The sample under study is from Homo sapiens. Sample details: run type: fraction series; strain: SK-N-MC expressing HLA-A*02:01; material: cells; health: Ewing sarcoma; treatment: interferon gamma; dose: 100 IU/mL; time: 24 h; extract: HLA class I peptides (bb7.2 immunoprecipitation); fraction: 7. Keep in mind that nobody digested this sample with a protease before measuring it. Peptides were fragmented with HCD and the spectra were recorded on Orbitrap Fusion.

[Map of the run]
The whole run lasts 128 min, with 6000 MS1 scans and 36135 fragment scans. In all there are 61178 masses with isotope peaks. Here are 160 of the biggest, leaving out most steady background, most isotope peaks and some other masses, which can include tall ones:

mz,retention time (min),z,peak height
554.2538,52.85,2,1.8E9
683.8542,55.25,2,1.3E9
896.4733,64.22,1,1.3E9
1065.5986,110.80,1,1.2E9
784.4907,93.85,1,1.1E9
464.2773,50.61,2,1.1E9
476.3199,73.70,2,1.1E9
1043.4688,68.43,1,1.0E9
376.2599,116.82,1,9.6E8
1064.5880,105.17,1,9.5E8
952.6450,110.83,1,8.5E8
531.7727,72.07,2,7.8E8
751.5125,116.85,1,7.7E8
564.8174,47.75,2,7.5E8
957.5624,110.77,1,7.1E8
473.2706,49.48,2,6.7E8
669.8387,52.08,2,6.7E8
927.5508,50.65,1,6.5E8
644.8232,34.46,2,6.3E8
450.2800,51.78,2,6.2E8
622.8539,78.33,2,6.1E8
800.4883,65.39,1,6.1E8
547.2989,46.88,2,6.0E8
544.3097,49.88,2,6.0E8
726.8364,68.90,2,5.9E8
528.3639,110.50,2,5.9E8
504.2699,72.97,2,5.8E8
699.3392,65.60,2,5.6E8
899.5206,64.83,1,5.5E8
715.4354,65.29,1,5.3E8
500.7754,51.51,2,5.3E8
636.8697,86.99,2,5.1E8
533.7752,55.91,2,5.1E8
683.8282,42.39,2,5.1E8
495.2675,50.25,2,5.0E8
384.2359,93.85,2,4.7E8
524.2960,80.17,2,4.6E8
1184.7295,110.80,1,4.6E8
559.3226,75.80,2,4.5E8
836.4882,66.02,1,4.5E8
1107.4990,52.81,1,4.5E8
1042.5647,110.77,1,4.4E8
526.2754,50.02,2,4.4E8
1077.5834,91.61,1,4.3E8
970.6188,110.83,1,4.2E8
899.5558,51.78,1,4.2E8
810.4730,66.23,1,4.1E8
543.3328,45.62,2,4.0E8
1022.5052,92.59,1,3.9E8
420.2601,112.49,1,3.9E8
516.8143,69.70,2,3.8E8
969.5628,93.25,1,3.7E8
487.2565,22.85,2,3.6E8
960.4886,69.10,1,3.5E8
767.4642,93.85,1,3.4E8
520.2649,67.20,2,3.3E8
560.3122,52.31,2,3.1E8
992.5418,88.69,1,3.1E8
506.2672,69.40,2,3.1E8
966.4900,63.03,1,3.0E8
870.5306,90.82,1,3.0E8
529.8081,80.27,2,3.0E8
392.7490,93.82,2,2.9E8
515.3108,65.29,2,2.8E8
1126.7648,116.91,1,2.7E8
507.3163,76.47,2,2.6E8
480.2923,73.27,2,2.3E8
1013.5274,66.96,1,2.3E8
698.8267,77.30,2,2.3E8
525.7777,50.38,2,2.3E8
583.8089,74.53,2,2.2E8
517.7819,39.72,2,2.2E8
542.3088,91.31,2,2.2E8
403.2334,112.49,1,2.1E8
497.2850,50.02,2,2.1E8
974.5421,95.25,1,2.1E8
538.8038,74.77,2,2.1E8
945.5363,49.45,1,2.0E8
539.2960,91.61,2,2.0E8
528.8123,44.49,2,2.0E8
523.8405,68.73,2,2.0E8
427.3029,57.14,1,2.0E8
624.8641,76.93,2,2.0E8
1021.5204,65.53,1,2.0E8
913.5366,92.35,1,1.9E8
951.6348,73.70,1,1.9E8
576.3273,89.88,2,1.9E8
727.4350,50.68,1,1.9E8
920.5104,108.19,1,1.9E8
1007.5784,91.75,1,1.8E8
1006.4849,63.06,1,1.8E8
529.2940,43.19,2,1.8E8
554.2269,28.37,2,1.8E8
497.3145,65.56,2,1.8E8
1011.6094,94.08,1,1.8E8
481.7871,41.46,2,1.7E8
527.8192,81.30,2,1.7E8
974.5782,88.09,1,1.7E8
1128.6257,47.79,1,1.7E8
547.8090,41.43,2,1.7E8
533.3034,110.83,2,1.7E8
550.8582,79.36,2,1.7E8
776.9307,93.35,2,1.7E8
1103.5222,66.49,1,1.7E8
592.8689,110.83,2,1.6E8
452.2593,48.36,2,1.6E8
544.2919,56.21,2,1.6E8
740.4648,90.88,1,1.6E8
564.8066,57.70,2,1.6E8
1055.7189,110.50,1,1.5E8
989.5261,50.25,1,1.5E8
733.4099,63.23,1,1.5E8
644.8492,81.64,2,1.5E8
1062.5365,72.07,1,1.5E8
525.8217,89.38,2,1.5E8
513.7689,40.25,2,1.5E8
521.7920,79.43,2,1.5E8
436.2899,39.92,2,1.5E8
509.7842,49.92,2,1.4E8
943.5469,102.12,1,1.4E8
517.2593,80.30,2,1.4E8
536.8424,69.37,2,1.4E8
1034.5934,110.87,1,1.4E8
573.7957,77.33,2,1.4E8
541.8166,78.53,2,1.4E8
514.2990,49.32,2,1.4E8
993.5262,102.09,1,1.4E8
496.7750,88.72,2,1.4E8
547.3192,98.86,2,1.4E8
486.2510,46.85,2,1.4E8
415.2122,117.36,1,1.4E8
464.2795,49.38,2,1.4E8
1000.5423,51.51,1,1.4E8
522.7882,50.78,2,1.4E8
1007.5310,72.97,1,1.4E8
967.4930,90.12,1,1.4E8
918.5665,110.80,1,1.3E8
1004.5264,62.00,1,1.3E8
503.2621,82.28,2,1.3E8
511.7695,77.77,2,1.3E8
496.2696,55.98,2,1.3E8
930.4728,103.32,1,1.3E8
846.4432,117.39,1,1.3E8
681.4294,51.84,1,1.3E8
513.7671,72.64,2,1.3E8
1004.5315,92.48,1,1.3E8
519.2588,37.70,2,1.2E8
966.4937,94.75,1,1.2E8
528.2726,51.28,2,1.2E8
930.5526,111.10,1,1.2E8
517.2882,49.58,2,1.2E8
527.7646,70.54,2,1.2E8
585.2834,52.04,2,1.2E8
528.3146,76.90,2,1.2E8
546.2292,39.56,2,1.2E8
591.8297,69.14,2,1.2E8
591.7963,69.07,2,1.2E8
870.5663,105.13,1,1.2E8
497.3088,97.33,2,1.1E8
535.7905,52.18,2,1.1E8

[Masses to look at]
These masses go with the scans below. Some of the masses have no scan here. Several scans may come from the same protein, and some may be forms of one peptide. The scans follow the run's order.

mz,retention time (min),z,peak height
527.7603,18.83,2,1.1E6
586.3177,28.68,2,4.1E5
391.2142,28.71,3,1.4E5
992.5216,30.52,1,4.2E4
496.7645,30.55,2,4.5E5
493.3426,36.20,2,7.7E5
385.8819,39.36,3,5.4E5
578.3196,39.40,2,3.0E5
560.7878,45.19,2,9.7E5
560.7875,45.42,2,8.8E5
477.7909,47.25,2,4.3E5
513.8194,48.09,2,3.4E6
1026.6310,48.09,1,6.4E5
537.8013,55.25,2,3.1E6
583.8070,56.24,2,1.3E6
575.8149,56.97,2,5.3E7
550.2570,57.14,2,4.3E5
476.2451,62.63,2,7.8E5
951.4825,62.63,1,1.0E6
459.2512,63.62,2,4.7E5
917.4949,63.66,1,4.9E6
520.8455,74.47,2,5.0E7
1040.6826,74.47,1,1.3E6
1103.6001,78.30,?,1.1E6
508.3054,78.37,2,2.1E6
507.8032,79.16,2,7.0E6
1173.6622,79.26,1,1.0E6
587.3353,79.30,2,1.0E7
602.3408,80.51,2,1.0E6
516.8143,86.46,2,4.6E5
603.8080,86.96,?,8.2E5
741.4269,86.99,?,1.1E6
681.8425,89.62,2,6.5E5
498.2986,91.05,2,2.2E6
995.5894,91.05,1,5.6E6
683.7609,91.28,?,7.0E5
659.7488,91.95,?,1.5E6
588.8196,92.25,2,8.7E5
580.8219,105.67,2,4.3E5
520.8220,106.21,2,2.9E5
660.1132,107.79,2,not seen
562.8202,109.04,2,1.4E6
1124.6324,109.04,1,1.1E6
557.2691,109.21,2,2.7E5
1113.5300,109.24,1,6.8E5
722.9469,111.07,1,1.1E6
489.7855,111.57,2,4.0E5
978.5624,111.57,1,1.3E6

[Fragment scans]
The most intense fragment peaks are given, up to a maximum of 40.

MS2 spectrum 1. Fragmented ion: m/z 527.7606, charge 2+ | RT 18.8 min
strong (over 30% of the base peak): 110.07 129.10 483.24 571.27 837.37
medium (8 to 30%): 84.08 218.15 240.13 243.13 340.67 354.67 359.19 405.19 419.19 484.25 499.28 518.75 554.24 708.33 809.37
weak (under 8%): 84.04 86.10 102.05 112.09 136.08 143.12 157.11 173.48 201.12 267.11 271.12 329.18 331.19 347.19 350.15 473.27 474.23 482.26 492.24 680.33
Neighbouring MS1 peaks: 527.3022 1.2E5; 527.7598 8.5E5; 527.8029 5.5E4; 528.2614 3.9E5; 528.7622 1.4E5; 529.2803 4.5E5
Assigned peaks: 218.15 y2, 347.19 y3, 484.25 y4, 359.19 b3, 571.27 b5, 708.33 b6, 354.67 b6(2+), 837.37 b7, 419.19 b7(2+), 483.24 b8(2+), 201.12 y2-NH3, 329.18 y3-H2O, 271.12 b2-NH3, 554.24 b5-NH3, 474.23 b8-H2O(2+), 331.19 a3, 680.33 a6, 809.37 a7, 518.75 prec-H2O(2+), 267.11 internal-HE, 350.15 internal-PDH, 84.04 imm(E-H2O), 84.08 imm(K-NH3), 102.05 imm(E), 110.07 imm(H), 112.09 imm(R-NH3)
Sequences that fit:
  RMAPDHEKA	99%
From: DnaJ homolog subfamily C member 7 (DNAJC7, Q99615)

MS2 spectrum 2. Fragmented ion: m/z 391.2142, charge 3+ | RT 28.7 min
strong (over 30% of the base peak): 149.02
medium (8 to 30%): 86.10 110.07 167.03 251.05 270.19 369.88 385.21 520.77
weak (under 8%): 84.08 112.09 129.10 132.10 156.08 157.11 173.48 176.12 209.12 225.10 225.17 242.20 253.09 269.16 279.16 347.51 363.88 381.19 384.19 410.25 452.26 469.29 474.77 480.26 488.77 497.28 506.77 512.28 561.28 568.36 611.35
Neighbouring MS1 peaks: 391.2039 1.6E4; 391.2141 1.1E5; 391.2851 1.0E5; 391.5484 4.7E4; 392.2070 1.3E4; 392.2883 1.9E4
Assigned peaks: 132.10 y1, 269.16 y2, 384.19 y3, 512.28 y4, 611.35 y5, 270.19 b2, 209.12 b3(2+), 561.28 b5, 520.77 b9(2+), 410.25 b4-CH4SO, 497.28 b5-CH4SO, 242.20 a2, 369.88 prec-CH4SO(3+), 385.21 prec-H2O(3+), 381.19 internal-KDH, 480.26 internal-VKDH, 84.08 imm(K-NH3), 86.10 imm(L/I), 110.07 imm(H), 112.09 imm(R-NH3)
Sequences that fit:
  RLM(ox)GSVKDHL	99%
From: Protein timeless homolog (TIMELESS, Q9UNS1)

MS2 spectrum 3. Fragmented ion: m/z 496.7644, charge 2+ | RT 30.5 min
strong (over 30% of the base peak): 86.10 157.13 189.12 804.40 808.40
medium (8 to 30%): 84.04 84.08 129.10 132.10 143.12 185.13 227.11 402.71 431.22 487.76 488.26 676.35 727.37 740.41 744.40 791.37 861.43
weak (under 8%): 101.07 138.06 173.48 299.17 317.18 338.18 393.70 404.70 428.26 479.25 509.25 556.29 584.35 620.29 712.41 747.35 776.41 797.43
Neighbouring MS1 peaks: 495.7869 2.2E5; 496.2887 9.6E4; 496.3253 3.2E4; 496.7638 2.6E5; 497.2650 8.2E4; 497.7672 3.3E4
Assigned peaks: 132.10 y1, 189.12 y2, 317.18 y3, 808.40 y7, 404.70 y7(2+), 185.13 b2, 428.26 b4, 676.35 b6, 804.40 b7, 402.71 b7(2+), 861.43 b8, 431.22 b8(2+), 299.17 y3-H2O, 744.40 y7-CH4SO, 791.37 y7-NH3, 740.41 b7-CH4SO, 393.70 b7-H2O(2+), 797.43 b8-CH4SO, 157.13 a2, 776.41 a7, 487.76 prec-H2O(2+), 488.26 prec-NH3(2+), 84.04 imm(Q-NH3), 86.10 imm(L/I), 101.07 imm(Q)
Sequences that fit:
  ALSRM(ox)TQGL	99%
From: Low-density lipoprotein receptor-related protein 12 (LRP12, Q9Y561)

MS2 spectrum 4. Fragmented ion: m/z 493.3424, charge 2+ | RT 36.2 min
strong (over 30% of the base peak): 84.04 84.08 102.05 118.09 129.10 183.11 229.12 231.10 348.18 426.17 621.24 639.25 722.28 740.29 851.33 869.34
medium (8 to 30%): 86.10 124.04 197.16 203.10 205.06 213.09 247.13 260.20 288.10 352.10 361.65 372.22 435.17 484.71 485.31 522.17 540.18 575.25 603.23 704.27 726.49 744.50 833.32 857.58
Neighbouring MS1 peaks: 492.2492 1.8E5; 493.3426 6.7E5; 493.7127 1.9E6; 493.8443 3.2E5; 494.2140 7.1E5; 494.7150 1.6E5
Assigned peaks: 260.20 y2, 744.50 y7, 857.58 y8, 726.49 b7, 84.08 imm(K-NH3), 86.10 imm(L/I)
Sequences that fit:
  KIGSKVIKI	30%
  KALATKLKL	15%
  KLKGVSLIK	15%
The fragments do not clearly separate these candidates.
From: SR-related and CTD-associated factor 8 (SCAF8, Q9UPN6), if the peptide is right

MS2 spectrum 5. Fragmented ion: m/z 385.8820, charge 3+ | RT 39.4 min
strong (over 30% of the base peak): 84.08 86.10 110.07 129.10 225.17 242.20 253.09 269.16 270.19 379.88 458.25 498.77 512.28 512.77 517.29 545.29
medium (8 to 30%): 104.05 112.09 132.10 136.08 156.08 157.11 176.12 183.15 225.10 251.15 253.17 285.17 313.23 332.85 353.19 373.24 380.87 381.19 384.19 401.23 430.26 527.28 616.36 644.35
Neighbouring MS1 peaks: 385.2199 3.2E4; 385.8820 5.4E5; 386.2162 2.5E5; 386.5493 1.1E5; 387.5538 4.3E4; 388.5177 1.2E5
Compared with scan 2, the neutral mass is about 16.00 Da lighter. Recurring here: scan 2's b2, y1, y2, y3 and y4. Shifted by that mass, divided by the ion's charge: scan 2's b5 to 545.29, b9(2+) to 512.77.
Assigned peaks: 132.10 y1, 269.16 y2, 384.19 y3, 512.28 y4, 270.19 b2, 401.23 b3, 458.25 b4, 545.29 b5, 644.35 b6, 512.77 b9(2+), 251.15 y2-H2O, 253.17 b2-NH3, 527.28 b5-H2O, 242.20 a2, 373.24 a3, 430.26 a4, 517.29 a5, 616.36 a6, 379.88 prec-H2O(3+), 225.10 internal-DH-CO, 253.09 internal-DH, 381.19 internal-KDH, 84.08 imm(K-NH3), 86.10 imm(L/I), 104.05 imm(M), 110.07 imm(H), 112.09 imm(R-NH3)
Sequences that fit:
  RLMGSVKDHL	99%
From: Protein timeless homolog (TIMELESS, Q9UNS1)

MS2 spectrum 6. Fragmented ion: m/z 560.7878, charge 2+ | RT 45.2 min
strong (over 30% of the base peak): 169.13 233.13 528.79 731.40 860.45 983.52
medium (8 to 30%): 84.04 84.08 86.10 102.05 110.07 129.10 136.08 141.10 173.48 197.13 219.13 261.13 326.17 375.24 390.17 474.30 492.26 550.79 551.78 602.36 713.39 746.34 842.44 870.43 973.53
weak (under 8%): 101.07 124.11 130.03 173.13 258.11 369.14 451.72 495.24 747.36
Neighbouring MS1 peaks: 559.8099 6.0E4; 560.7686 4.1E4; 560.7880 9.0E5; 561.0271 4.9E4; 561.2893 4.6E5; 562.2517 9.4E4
Assigned peaks: 219.13 y2, 375.24 y3, 474.30 y4, 602.36 y5, 731.40 y6, 860.45 y7, 973.53 y8, 261.13 b2, 390.17 b3, 746.34 b6, 451.72 b7(2+), 495.24 b8(2+), 713.39 y6-H2O, 842.44 y7-H2O, 197.13 b2-CH4SO, 326.17 b3-CH4SO, 233.13 a2, 528.79 prec-CH4SO(2+), 551.78 prec-H2O(2+), 258.11 internal-EQ, 84.04 imm(E-H2O), 86.10 imm(L/I), 101.07 imm(Q), 102.05 imm(E)
Sequences that fit:
  M(ox)LEEQVRSL	99%
From: Transcription factor AP-4 (TFAP4, Q01664)

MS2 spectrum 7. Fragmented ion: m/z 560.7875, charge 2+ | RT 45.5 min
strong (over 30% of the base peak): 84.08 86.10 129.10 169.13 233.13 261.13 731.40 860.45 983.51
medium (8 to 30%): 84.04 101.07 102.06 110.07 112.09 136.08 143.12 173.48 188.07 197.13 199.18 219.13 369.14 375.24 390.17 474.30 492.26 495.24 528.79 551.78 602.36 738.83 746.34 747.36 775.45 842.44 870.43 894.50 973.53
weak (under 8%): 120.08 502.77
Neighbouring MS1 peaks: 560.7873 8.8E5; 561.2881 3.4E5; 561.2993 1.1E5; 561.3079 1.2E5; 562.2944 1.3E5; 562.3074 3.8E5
The same precursor as scan 6 and at about the same time. Recurring here: scan 6's b8(2+), y2, y3, y4, y5, y6, y7 and y8.
Assigned peaks: 219.13 y2, 375.24 y3, 474.30 y4, 602.36 y5, 731.40 y6, 860.45 y7, 973.53 y8, 261.13 b2, 390.17 b3, 746.34 b6, 495.24 b8(2+), 842.44 y7-H2O, 197.13 b2-CH4SO, 233.13 a2, 528.79 prec-CH4SO(2+), 551.78 prec-H2O(2+), 84.04 imm(E-H2O), 86.10 imm(L/I), 101.07 imm(Q), 102.06 imm(E), 112.09 imm(R-NH3)
Sequences that fit:
  M(ox)LEEQVRSL	99%
From: Transcription factor AP-4 (TFAP4, Q01664)

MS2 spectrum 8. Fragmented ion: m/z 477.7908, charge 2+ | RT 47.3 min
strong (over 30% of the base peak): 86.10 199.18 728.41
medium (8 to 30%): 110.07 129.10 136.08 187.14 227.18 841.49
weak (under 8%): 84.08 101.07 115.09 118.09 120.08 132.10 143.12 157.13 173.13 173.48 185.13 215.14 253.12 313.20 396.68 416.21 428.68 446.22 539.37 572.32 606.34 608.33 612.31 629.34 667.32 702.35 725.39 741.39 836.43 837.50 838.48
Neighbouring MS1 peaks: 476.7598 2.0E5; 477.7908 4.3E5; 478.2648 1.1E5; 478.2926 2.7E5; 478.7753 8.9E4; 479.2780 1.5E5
Assigned peaks: 118.09 y1, 416.21 y4, 572.32 y5, 728.41 y7, 841.49 y8, 227.18 b2, 539.37 b5, 837.50 b8, 199.18 a2, 313.20 internal-GVR, 86.10 imm(L/I)
Sequences that fit:
  ILGVRPSNV	98%
From: SR-related and CTD-associated factor 8 (SCAF8, Q9UPN6)

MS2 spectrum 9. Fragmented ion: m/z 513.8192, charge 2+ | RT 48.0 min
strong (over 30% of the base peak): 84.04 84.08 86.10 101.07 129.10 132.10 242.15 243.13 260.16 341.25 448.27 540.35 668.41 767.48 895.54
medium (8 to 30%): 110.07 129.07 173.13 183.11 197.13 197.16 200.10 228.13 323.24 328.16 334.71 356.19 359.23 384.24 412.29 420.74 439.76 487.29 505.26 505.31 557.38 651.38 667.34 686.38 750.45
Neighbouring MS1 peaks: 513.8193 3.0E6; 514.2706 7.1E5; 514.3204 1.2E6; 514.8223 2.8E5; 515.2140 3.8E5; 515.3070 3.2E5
Assigned peaks: 132.10 y1, 260.16 y2, 359.23 y3, 487.29 y4, 686.38 y6, 341.25 b3, 412.29 b4, 540.35 b5, 668.41 b6, 334.71 b6(2+), 767.48 b7, 384.24 b7(2+), 895.54 b8, 448.27 b8(2+), 242.15 y2-H2O, 243.13 y2-NH3, 323.24 b3-H2O, 651.38 b6-NH3, 750.45 b7-NH3, 439.76 b8-NH3(2+), 505.31 prec-NH3(2+), 200.10 internal-AQ, 228.13 internal-QV, 328.16 internal-AQQ, 356.19 internal-QQV, 84.04 imm(Q-NH3), 84.08 imm(K-NH3), 86.10 imm(L/I), 101.07 imm(Q)
Sequences that fit:
  KVIAQQVQL	99%
From: Transcription factor AP-4 (TFAP4, Q01664)

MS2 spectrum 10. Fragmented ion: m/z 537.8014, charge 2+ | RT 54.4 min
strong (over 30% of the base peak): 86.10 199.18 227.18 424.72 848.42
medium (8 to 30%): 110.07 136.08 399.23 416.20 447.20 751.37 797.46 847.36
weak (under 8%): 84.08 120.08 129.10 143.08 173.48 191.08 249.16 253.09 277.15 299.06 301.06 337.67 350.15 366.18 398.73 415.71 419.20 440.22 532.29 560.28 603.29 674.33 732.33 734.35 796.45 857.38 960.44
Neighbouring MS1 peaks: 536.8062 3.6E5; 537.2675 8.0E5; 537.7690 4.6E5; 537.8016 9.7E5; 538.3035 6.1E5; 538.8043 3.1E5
Assigned peaks: 751.37 y7, 848.42 y8, 424.72 y8(2+), 227.18 b2, 734.35 y7-NH3, 415.71 y8-H2O(2+), 416.20 y8-NH3(2+), 199.18 a2, 253.09 internal-DH, 350.15 internal-PDH, 366.18 internal-DHL, 447.20 internal-PPDH, 560.28 internal-PPDHL, 674.33 internal-PPDHLN, 86.10 imm(L/I), 110.07 imm(H)
Sequences that fit:
  ILPPDHLNGV	55%
From: 45 kDa calcium-binding protein (SDF4, Q9BRK5), if the peptide is right
Probable co-eluting peptide: ILDEYGHNL/2 at m/z 537.27, with 440.22 y4, 603.29 y5, 732.33 y6, 847.36 y7, 960.44 y8

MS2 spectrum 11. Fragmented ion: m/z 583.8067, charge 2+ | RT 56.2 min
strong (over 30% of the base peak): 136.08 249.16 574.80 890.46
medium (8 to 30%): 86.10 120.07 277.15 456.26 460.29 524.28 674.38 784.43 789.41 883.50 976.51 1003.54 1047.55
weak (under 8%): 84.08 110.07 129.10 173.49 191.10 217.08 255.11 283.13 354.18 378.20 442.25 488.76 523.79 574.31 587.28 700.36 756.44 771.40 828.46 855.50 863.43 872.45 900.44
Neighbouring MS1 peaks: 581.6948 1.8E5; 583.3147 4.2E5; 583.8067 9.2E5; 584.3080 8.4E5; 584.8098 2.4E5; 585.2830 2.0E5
Assigned peaks: 120.07 y1, 191.10 y2, 460.29 y4, 674.38 y6, 789.41 y7, 890.46 y8, 1003.54 y9, 277.15 b2, 378.20 b3, 863.43 b7, 976.51 b8, 488.76 b8(2+), 1047.55 b9, 524.28 b9(2+), 771.40 y7-H2O, 872.45 y8-H2O, 249.16 a2, 574.80 prec-H2O(2+), 217.08 internal-TD, 456.26 internal-DRIA, 86.10 imm(L/I), 136.08 imm(Y)
Sequences that fit:
  YLTDVDRIAT	99%
From: Guanine nucleotide-binding protein subunit alpha-11 (GNA11, P29992)

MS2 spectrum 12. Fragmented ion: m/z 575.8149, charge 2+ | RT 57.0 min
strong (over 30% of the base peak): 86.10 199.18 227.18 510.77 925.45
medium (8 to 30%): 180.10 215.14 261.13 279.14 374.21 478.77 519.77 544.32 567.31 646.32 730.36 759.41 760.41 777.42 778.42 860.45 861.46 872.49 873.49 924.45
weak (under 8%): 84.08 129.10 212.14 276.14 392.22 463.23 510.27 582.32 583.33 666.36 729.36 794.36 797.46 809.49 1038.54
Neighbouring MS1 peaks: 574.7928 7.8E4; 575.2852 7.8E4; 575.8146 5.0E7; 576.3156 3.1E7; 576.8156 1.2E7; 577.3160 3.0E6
Assigned peaks: 279.14 y2, 215.14 b2, 544.32 b5, 872.49 b9, 261.13 y2-H2O, 759.41 y8-CH4SO, 797.46 b8-H2O, 567.31 prec-NH3(2+), 86.10 imm(L/I)
Sequences that fit:
  TLLCLSAIGM(ox)I	70%
From: ATP-binding cassette sub-family C member 9 (ABCC9, O60706), if the peptide is right

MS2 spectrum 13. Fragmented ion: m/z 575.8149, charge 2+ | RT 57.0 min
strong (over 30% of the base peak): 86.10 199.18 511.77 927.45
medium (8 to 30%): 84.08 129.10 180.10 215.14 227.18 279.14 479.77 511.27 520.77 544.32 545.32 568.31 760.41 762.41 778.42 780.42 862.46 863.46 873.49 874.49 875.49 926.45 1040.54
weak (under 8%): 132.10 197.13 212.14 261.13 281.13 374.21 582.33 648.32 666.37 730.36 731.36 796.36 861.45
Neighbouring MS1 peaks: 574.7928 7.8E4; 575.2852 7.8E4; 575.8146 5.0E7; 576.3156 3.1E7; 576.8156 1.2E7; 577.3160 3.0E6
Assigned peaks: 132.10 y1, 279.14 y2, 215.14 b2, 544.32 b5, 261.13 y2-H2O, 197.13 b2-H2O, 86.10 imm(L/I)
Sequences that fit:
  TLLCLSAIGM(ox)I	80%
From: ATP-binding cassette sub-family C member 9 (ABCC9, O60706), if the peptide is right

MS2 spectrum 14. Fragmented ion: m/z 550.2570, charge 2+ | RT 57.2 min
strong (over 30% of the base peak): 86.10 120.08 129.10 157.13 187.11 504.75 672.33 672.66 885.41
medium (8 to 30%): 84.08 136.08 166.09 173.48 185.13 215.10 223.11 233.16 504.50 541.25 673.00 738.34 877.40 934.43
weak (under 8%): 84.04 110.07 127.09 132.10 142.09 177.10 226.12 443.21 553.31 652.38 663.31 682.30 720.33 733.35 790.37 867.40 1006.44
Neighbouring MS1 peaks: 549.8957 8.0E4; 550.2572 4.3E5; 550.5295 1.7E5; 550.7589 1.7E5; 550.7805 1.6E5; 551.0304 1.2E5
Assigned peaks: 166.09 y1, 223.11 y2, 738.34 y7, 885.41 y8, 443.21 y8(2+), 215.10 b2, 733.35 b6, 790.37 b7, 877.40 b8, 934.43 b9, 720.33 y7-H2O, 867.40 y8-H2O, 187.11 a2, 541.25 prec-H2O(2+), 84.04 imm(Q-NH3), 84.08 imm(K-NH3), 120.08 imm(F)
Sequences that fit:
  DVFKDQGSGF	99%
From: HBS1-like protein (HBS1L, Q9Y450)

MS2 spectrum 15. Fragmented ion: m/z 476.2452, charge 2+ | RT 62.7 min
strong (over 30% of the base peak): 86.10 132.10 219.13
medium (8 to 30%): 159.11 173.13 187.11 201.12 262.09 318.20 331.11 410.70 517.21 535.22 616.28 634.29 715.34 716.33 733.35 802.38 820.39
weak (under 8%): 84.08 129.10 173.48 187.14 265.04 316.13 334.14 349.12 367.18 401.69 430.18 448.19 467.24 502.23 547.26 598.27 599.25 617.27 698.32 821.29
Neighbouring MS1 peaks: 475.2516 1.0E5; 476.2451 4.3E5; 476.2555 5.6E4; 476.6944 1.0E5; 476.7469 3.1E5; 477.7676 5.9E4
Assigned peaks: 132.10 y1, 219.13 y2, 318.20 y3, 187.11 b2, 334.14 b3, 448.19 b4, 535.22 b5, 634.29 b6, 733.35 b7, 820.39 b8, 201.12 y2-H2O, 316.13 b3-H2O, 430.18 b4-H2O, 517.21 b5-H2O, 616.28 b6-H2O, 715.34 b7-H2O, 716.33 b7-NH3, 802.38 b8-H2O, 159.11 a2, 467.24 prec-H2O(2+), 262.09 internal-M(ox)N, 331.11 internal-M(ox)NS-H2O, 349.12 internal-M(ox)NS, 86.10 imm(L/I)
Sequences that fit:
  SVM(ox)NSVVSL	99%
From: Eukaryotic translation initiation factor 3 subunit M (EIF3M, Q7L2H7)

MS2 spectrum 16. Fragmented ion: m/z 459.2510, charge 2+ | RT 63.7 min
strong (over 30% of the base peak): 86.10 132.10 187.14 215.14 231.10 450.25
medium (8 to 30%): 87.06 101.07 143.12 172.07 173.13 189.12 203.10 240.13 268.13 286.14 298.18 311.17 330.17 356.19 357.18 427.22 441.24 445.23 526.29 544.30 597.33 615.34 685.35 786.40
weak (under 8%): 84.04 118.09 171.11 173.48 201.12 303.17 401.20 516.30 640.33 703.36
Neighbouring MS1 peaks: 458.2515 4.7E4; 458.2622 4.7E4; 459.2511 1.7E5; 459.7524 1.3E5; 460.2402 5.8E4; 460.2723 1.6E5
Assigned peaks: 132.10 y1, 189.12 y2, 303.17 y3, 703.36 y7, 215.14 b2, 445.23 b4, 544.30 b5, 615.34 b6, 786.40 b8, 171.11 y2-H2O, 286.14 y3-NH3, 356.19 y4-H2O, 357.18 y4-NH3, 685.35 y7-H2O, 298.18 b3-H2O, 427.22 b4-H2O, 526.29 b5-H2O, 597.33 b6-H2O, 187.14 a2, 516.30 a5, 450.25 prec-H2O(2+), 172.07 internal-NG, 203.10 internal-TE-CO, 231.10 internal-TE, 330.17 internal-TEV, 401.20 internal-TEVA, 84.04 imm(E-H2O), 86.10 imm(L/I), 87.06 imm(N)
Sequences that fit:
  TLTEVANGI	99%
From: Host cell factor 1 (HCFC1, P51610)

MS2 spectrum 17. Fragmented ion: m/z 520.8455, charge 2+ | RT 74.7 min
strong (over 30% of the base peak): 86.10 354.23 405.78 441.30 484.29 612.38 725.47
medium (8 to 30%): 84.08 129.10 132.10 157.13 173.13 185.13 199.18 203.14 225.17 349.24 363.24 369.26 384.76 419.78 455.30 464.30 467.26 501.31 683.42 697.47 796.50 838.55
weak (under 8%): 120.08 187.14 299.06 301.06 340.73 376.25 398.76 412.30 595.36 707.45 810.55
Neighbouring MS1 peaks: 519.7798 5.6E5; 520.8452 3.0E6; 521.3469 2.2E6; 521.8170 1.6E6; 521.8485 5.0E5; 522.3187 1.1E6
Assigned peaks: 132.10 y1, 203.14 y2, 369.26 b3, 484.29 b4, 612.38 b5, 725.47 b6, 363.24 b6(2+), 838.55 b7, 419.78 b7(2+), 455.30 b8(2+), 185.13 y2-H2O, 467.26 b4-NH3, 595.36 b5-NH3, 707.45 b6-H2O, 354.23 b6-H2O(2+), 697.47 a6, 810.55 a7, 84.08 imm(K-NH3), 86.10 imm(L/I)
Sequences that fit:
  RIVDKLLAL	99%
From: Protein timeless homolog (TIMELESS, Q9UNS1)

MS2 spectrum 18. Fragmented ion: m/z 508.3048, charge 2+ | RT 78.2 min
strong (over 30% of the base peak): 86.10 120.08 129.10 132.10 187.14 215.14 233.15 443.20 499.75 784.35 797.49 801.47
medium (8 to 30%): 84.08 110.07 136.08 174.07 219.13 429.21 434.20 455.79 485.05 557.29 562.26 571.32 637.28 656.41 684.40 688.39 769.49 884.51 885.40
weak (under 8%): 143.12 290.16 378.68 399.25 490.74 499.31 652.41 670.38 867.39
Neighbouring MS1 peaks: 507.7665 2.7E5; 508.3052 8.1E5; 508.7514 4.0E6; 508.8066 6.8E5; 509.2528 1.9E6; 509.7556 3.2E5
Assigned peaks: 132.10 y1, 233.15 y2, 688.39 y6, 801.47 y7, 215.14 b2, 884.51 b8, 670.38 y6-H2O, 187.14 a2, 84.08 imm(K-NH3), 86.10 imm(L/I)
Sequences that fit:
  TILTEKPTI	55%
  TLLDAKELL	10%
The fragments do not clearly separate these candidates.

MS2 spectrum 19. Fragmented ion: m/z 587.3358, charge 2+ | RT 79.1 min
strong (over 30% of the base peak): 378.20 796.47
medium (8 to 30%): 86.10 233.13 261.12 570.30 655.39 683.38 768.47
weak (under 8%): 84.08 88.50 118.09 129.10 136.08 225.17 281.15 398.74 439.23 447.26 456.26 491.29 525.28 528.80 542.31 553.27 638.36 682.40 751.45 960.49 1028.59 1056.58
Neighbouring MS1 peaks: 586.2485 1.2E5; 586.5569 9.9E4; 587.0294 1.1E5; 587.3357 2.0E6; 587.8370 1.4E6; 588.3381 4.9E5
Assigned peaks: 118.09 y1, 281.15 y2, 378.20 y3, 491.29 y4, 456.26 b4, 570.30 b5, 683.38 b6, 796.47 b7, 398.74 b7(2+), 447.26 b8(2+), 1056.58 b9, 528.80 b9(2+), 439.23 b4-NH3, 553.27 b5-NH3, 542.31 a5, 655.39 a6, 768.47 a7, 1028.59 a9, 233.13 internal-PY-CO, 261.12 internal-PY, 86.10 imm(L/I), 136.08 imm(Y)
Sequences that fit:
  RLGENIIPYV	99%
From: tRNA (32-2'-O)-methyltransferase regulator THADA (THADA, Q6YHU6)

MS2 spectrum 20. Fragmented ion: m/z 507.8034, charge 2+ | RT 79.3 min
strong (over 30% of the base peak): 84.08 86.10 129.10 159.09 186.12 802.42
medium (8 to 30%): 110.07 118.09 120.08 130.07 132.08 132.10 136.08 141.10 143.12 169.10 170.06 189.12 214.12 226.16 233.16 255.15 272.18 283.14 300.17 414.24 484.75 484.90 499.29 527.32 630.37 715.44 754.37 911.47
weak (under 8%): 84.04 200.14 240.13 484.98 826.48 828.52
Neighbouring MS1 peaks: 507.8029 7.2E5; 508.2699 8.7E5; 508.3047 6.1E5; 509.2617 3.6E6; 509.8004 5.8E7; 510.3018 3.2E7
Assigned peaks: 118.09 y1, 189.12 y2, 715.44 y7, 828.52 y8, 300.17 b2, 826.48 b7, 272.18 a2, 499.29 prec-NH3(2+), 414.24 internal-LDGK, 84.08 imm(K-NH3), 86.10 imm(L/I), 159.09 imm(W)
Sequences that fit:
  WLDGKIIAV	99%
From: Arginyl-tRNA--protein transferase 1 (ATE1, O95260)

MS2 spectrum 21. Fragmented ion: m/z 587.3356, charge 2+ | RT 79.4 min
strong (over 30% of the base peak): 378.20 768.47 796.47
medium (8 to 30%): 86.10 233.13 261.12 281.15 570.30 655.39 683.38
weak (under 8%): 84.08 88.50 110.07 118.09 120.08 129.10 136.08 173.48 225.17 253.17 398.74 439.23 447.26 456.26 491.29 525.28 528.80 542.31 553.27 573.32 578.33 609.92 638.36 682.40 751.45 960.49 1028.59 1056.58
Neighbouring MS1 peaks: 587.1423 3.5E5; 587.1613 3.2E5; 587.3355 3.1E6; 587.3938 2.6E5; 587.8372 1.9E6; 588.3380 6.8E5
Same precursor as scan 19 and at about the same time. Shared peaks include that scan's b7(2+), b8(2+), b9, b9(2+), y1, y2, y3 and y4.
Assigned peaks: 118.09 y1, 281.15 y2, 378.20 y3, 491.29 y4, 456.26 b4, 570.30 b5, 683.38 b6, 796.47 b7, 398.74 b7(2+), 447.26 b8(2+), 1056.58 b9, 528.80 b9(2+), 253.17 b2-NH3, 439.23 b4-NH3, 553.27 b5-NH3, 542.31 a5, 655.39 a6, 768.47 a7, 1028.59 a9, 578.33 prec-H2O(2+), 233.13 internal-PY-CO, 261.12 internal-PY, 86.10 imm(L/I), 136.08 imm(Y)
Sequences that fit:
  RLGENIIPYV	99%
From: tRNA (32-2'-O)-methyltransferase regulator THADA (THADA, Q6YHU6)

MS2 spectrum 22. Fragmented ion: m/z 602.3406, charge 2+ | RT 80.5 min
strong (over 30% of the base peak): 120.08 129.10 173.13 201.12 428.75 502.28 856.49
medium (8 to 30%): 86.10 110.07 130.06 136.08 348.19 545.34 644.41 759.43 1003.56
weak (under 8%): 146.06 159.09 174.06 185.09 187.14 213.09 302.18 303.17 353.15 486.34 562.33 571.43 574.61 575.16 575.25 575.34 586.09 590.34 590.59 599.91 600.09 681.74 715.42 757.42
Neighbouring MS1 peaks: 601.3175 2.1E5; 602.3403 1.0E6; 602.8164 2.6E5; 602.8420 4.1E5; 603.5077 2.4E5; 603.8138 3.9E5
Assigned peaks: 486.34 y4, 644.41 y6, 759.43 y7, 856.49 y8, 428.75 y8(2+), 1003.56 y9, 502.28 y9(2+), 201.12 b2, 348.19 b3, 173.13 a2, 185.09 internal-PD-CO, 213.09 internal-PD, 86.10 imm(L/I), 120.08 imm(F)
Sequences that fit:
  SIFPDGTIVRV	99%
From: Centrosomal P4.1-associated protein (CPAP, Q9HC77)

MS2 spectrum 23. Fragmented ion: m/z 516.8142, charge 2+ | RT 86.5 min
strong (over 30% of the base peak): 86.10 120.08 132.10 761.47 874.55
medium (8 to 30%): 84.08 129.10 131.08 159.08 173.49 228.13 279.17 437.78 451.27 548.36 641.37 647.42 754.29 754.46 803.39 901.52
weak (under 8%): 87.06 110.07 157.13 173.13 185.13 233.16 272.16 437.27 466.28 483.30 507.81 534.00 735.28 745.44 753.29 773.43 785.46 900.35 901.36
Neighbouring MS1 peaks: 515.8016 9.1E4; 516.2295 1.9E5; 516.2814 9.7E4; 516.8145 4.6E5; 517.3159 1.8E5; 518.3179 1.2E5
Assigned peaks: 132.10 y1, 279.17 y2, 548.36 y4, 647.42 y5, 761.47 y6, 874.55 y7, 437.78 y7(2+), 159.08 b2, 272.16 b3, 641.37 b6, 754.46 b7, 901.52 b8, 451.27 b8(2+), 131.08 a2, 507.81 prec-H2O(2+), 157.13 internal-AL-CO, 185.13 internal-AL, 228.13 internal-LN, 483.30 internal-LNVR, 86.10 imm(L/I), 87.06 imm(N), 120.08 imm(F)
Sequences that fit:
  SALNVRLFL	99%
From: Protein timeless homolog (TIMELESS, Q9UNS1)

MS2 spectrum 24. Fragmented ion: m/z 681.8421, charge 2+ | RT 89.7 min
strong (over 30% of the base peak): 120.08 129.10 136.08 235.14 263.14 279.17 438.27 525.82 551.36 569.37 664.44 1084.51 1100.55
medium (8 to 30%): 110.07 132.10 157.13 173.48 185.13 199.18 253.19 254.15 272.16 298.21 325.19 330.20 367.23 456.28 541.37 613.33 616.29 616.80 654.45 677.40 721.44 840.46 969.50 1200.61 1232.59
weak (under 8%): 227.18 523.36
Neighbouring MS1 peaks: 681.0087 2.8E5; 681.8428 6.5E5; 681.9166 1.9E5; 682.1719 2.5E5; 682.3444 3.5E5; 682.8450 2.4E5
Assigned peaks: 132.10 y1, 279.17 y2, 677.40 y5, 840.46 y6, 969.50 y7, 1100.55 y8, 263.14 b2, 1084.51 b8, 616.29 b9(2+), 235.14 a2, 120.08 imm(F), 136.08 imm(Y)
Sequences that fit:
  YVMEYRELFL	99%
From: Protein timeless homolog (TIMELESS, Q9UNS1)

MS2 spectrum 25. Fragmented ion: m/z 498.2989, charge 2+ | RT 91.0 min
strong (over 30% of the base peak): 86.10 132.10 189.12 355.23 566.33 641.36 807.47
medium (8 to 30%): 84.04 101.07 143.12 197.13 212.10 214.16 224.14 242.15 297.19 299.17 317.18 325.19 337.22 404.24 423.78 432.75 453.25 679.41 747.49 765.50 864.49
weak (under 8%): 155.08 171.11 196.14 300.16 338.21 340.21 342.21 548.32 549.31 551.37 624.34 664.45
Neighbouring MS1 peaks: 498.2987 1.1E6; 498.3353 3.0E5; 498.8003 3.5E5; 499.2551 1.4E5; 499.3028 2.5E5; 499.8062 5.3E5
Assigned peaks: 132.10 y1, 189.12 y2, 317.18 y3, 641.36 y7, 242.15 b2, 355.23 b3, 566.33 b6, 679.41 b7, 807.47 b8, 864.49 b9, 171.11 y2-H2O, 299.17 y3-H2O, 300.16 y3-NH3, 624.34 y7-NH3, 224.14 b2-H2O, 337.22 b3-H2O, 338.21 b3-NH3, 548.32 b6-H2O, 549.31 b6-NH3, 101.07 a1, 214.16 a2, 155.08 internal-PG, 212.10 internal-PGG, 325.19 internal-LPGG, 453.25 internal-PGGLQ, 84.04 imm(Q-NH3), 86.10 imm(L/I)
Sequences that fit:
  QLLPGGLQGL	99%
From: General transcription factor IIH subunit 4 (GTF2H4, Q92759)

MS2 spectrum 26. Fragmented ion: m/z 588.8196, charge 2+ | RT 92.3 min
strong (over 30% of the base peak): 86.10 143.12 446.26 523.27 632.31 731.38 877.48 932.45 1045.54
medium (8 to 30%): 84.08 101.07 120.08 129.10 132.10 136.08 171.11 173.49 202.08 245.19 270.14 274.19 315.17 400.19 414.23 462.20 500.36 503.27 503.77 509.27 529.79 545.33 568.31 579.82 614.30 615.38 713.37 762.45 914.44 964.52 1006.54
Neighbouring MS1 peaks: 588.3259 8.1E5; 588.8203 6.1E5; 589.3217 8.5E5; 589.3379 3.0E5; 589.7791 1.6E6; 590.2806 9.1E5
Assigned peaks: 132.10 y1, 245.19 y2, 446.26 y4, 545.33 y5, 171.11 b2, 462.20 b5, 632.31 b7, 731.38 b8, 932.45 b10, 1045.54 b11, 568.31 b7-CH4SO, 614.30 b7-H2O, 713.37 b8-H2O, 914.44 b10-H2O, 143.12 a2, 579.82 prec-H2O(2+), 202.08 internal-SN, 315.17 internal-SNL, 414.23 internal-IVSN, 86.10 imm(L/I)
Sequences that fit:
  GLM(ox)GSGIVSNLL	99%
From: Cytokine-like nuclear factor N-PAC (GLYR1, Q49A26)

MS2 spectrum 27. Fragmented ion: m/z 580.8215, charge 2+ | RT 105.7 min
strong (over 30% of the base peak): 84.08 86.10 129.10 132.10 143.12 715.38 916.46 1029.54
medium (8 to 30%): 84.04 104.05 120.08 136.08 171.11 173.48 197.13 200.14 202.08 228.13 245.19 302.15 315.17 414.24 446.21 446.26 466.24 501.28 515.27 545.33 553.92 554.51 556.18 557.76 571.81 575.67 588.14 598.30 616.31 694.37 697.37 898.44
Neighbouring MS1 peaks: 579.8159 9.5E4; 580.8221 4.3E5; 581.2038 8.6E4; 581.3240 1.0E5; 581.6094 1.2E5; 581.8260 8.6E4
Against scan 26, the neutral mass is about 16.00 Da lighter. Shared peaks include scan 26's b2, y1, y2, y4 and y5. Moved by the same mass: that scan's b5 to 446.21, b7 to 616.31, b8 to 715.38, b10 to 916.46, b11 to 1029.54.
Assigned peaks: 132.10 y1, 245.19 y2, 446.26 y4, 545.33 y5, 171.11 b2, 302.15 b3, 446.21 b5, 616.31 b7, 715.38 b8, 916.46 b10, 1029.54 b11, 598.30 b7-H2O, 697.37 b8-H2O, 898.44 b10-H2O, 143.12 a2, 571.81 prec-H2O(2+), 200.14 internal-NL-CO, 202.08 internal-SN, 228.13 internal-NL, 315.17 internal-SNL, 414.24 internal-IVSN, 86.10 imm(L/I), 104.05 imm(M)
Sequences that fit:
  GLMGSGIVSNLL	99%
From: Cytokine-like nuclear factor N-PAC (GLYR1, Q49A26)

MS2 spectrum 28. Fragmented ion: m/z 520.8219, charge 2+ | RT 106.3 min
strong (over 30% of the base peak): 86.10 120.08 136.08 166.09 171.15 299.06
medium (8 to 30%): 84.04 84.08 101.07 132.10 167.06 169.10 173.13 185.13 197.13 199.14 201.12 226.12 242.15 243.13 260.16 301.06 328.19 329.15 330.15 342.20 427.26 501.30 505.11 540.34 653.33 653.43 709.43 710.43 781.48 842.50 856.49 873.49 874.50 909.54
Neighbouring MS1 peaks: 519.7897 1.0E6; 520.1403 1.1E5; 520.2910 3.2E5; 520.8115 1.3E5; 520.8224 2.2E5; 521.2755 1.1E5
Assigned peaks: 132.10 y1, 260.16 y2, 501.30 y4, 842.50 y7, 199.14 b2, 427.26 b4, 540.34 b5, 653.43 b6, 781.48 b7, 909.54 b8, 242.15 y2-H2O, 243.13 y2-NH3, 171.15 a2, 328.19 internal-VID, 342.20 internal-IDI, 84.04 imm(Q-NH3), 86.10 imm(L/I), 101.07 imm(Q)
Sequences that fit:
  VVIDILQQI	99%
From: Protein moonraker (KIAA0753, Q2KHM9)

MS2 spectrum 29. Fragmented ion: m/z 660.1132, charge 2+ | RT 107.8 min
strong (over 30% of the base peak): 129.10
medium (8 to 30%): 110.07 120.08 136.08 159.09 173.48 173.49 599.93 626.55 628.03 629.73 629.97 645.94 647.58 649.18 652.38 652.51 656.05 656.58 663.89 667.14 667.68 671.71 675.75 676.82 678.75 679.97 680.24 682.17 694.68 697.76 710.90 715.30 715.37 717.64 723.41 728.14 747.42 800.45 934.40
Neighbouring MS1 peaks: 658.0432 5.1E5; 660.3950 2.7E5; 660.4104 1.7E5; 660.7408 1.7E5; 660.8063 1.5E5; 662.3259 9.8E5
Assigned peaks: no ion series assigned
Sequences that fit: no confident match

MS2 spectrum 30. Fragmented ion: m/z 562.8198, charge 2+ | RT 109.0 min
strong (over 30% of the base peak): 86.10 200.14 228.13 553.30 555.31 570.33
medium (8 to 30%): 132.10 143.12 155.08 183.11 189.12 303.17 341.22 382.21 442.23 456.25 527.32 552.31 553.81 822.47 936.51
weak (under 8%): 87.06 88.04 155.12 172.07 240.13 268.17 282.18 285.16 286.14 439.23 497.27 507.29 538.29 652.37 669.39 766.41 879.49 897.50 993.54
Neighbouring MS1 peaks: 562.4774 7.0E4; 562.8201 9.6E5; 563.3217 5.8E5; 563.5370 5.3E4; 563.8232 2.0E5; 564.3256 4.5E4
Assigned peaks: 132.10 y1, 189.12 y2, 303.17 y3, 570.33 y6, 669.39 y7, 897.50 y9, 228.13 b2, 341.22 b3, 456.25 b4, 555.31 b5, 652.37 b6, 822.47 b8, 936.51 b9, 993.54 b10, 285.16 y3-H2O, 286.14 y3-NH3, 553.30 y6-NH3, 766.41 y8-H2O, 879.49 y9-H2O, 538.29 b5-NH3, 87.06 a1, 200.14 a2, 527.32 a5, 553.81 prec-H2O(2+), 155.08 internal-PG, 172.07 internal-NG, 268.17 internal-PGL, 382.21 internal-PGLN, 86.10 imm(L/I), 88.04 imm(D)
Sequences that fit:
  NLLDVPGLNGL	99%
From: Extended synaptotagmin-2 (ESYT2, A0FGR8)

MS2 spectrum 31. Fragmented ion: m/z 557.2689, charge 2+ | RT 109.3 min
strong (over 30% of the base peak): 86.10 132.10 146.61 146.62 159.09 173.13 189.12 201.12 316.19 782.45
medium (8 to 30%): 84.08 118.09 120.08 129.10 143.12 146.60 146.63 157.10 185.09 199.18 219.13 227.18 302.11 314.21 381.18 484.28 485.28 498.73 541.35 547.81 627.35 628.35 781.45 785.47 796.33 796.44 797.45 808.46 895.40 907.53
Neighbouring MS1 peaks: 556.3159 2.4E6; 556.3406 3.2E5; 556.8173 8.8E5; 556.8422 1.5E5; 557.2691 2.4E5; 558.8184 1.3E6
Assigned peaks: 118.09 y1, 219.13 y2, 201.12 b2, 796.33 b6, 895.40 b7, 173.13 a2, 86.10 imm(L/I), 120.08 imm(F), 159.09 imm(W)
Sequences that fit:
  SIDWFM(ox)VTV	99%
From: Placenta-specific protein 1 (PLAC1, Q9HBJ0)

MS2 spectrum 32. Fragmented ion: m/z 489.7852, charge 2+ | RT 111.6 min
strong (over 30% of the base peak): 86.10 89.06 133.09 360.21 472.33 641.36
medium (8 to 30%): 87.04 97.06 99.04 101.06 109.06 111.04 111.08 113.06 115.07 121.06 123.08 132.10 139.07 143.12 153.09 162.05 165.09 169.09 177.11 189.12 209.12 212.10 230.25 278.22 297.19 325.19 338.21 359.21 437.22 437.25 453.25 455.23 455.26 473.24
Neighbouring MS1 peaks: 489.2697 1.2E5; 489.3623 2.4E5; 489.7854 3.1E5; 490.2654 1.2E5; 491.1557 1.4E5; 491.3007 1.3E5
Against scan 25, the neutral mass is about 17.03 Da lighter. Recurring here: that scan's y1, y2 and y7. Moved by the same mass: scan 25's b3 to 338.21.
Assigned peaks: 132.10 y1, 189.12 y2, 641.36 y7, 338.21 b3, 212.10 internal-PGG, 325.19 internal-LPGG, 453.25 internal-PGGLQ, 86.10 imm(L/I)
Sequences that fit:
  (pyro)-QLLPGGLQGL	90%
From: General transcription factor IIH subunit 4 (GTF2H4, Q92759)

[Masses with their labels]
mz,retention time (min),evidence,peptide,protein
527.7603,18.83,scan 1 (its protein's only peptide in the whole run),RMAPDHEKA,DNAJC7 (rests on one peptide)
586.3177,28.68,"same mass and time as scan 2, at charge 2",RLM(ox)GSVKDHL,TIMELESS
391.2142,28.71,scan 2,RLM(ox)GSVKDHL,TIMELESS
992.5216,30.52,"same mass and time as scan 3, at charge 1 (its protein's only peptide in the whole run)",ALSRM(ox)TQGL,LRP12 (rests on one peptide)
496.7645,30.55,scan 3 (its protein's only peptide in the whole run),ALSRM(ox)TQGL,LRP12 (rests on one peptide)
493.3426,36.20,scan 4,KIGSKVIKI (only a guess),"SCAF8, if the peptide is right"
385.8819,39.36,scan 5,RLMGSVKDHL,TIMELESS
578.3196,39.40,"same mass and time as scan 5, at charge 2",RLMGSVKDHL,TIMELESS
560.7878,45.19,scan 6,M(ox)LEEQVRSL,TFAP4
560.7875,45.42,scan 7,M(ox)LEEQVRSL,TFAP4
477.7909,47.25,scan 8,ILGVRPSNV,SCAF8
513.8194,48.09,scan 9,KVIAQQVQL,TFAP4
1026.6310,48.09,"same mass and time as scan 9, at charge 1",KVIAQQVQL,TFAP4
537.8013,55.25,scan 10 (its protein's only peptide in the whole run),ILPPDHLNGV (uncertain),"SDF4, if the peptide is right (rests on one peptide)"
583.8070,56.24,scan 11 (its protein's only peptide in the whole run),YLTDVDRIAT,GNA11 (rests on one peptide)
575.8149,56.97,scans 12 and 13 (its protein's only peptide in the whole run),TLLCLSAIGM(ox)I (uncertain),"ABCC9, if the peptide is right (rests on one peptide)"
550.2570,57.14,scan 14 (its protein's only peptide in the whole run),DVFKDQGSGF,HBS1L (rests on one peptide)
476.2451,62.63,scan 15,SVM(ox)NSVVSL,EIF3M
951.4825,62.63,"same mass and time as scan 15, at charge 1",SVM(ox)NSVVSL,EIF3M
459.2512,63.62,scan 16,TLTEVANGI,HCFC1
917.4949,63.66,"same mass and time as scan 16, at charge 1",TLTEVANGI,HCFC1
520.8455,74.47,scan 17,RIVDKLLAL,TIMELESS
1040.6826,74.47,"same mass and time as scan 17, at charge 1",RIVDKLLAL,TIMELESS
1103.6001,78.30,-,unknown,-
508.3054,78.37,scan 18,TILTEKPTI (uncertain),-
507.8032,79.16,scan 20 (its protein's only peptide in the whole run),WLDGKIIAV,ATE1 (rests on one peptide)
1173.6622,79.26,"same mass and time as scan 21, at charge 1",RLGENIIPYV,THADA
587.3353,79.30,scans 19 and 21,RLGENIIPYV,THADA
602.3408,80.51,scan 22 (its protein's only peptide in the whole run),SIFPDGTIVRV,CPAP (rests on one peptide)
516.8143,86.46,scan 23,SALNVRLFL,TIMELESS
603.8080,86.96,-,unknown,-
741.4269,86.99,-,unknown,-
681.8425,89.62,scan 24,YVMEYRELFL,TIMELESS
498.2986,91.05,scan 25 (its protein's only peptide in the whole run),QLLPGGLQGL,GTF2H4 (rests on one peptide)
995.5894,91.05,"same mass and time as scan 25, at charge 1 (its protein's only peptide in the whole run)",QLLPGGLQGL,GTF2H4 (rests on one peptide)
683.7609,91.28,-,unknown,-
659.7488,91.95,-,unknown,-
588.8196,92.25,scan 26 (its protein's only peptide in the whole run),GLM(ox)GSGIVSNLL,GLYR1 (rests on one peptide)
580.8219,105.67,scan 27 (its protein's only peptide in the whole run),GLMGSGIVSNLL,GLYR1 (rests on one peptide)
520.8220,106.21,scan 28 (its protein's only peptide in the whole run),VVIDILQQI,KIAA0753 (rests on one peptide)
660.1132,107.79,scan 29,unknown,-
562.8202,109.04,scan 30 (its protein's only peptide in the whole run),NLLDVPGLNGL,ESYT2 (rests on one peptide)
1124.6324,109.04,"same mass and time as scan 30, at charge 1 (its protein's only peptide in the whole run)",NLLDVPGLNGL,ESYT2 (rests on one peptide)
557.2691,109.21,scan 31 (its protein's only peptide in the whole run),SIDWFM(ox)VTV,PLAC1 (rests on one peptide)
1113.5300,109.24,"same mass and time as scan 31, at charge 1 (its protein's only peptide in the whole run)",SIDWFM(ox)VTV,PLAC1 (rests on one peptide)
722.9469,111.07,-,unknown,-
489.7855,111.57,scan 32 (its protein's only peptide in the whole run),(pyro)-QLLPGGLQGL,GTF2H4 (rests on one peptide)
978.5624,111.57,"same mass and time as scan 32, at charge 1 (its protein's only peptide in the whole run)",(pyro)-QLLPGGLQGL,GTF2H4 (rests on one peptide)

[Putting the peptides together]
- Scans 2, 5, 17, 23 and 24: 4 peptides of Protein timeless homolog (TIMELESS, Q9UNS1). These scans cover residues 334-342, 356-365, 474-483 and 926-934 of its 1208 residues.
- Scans 6, 7 and 9: 2 peptides of Transcription factor AP-4 (TFAP4, Q01664). These scans cover residues 171-179 and 189-197 of its 338 residues.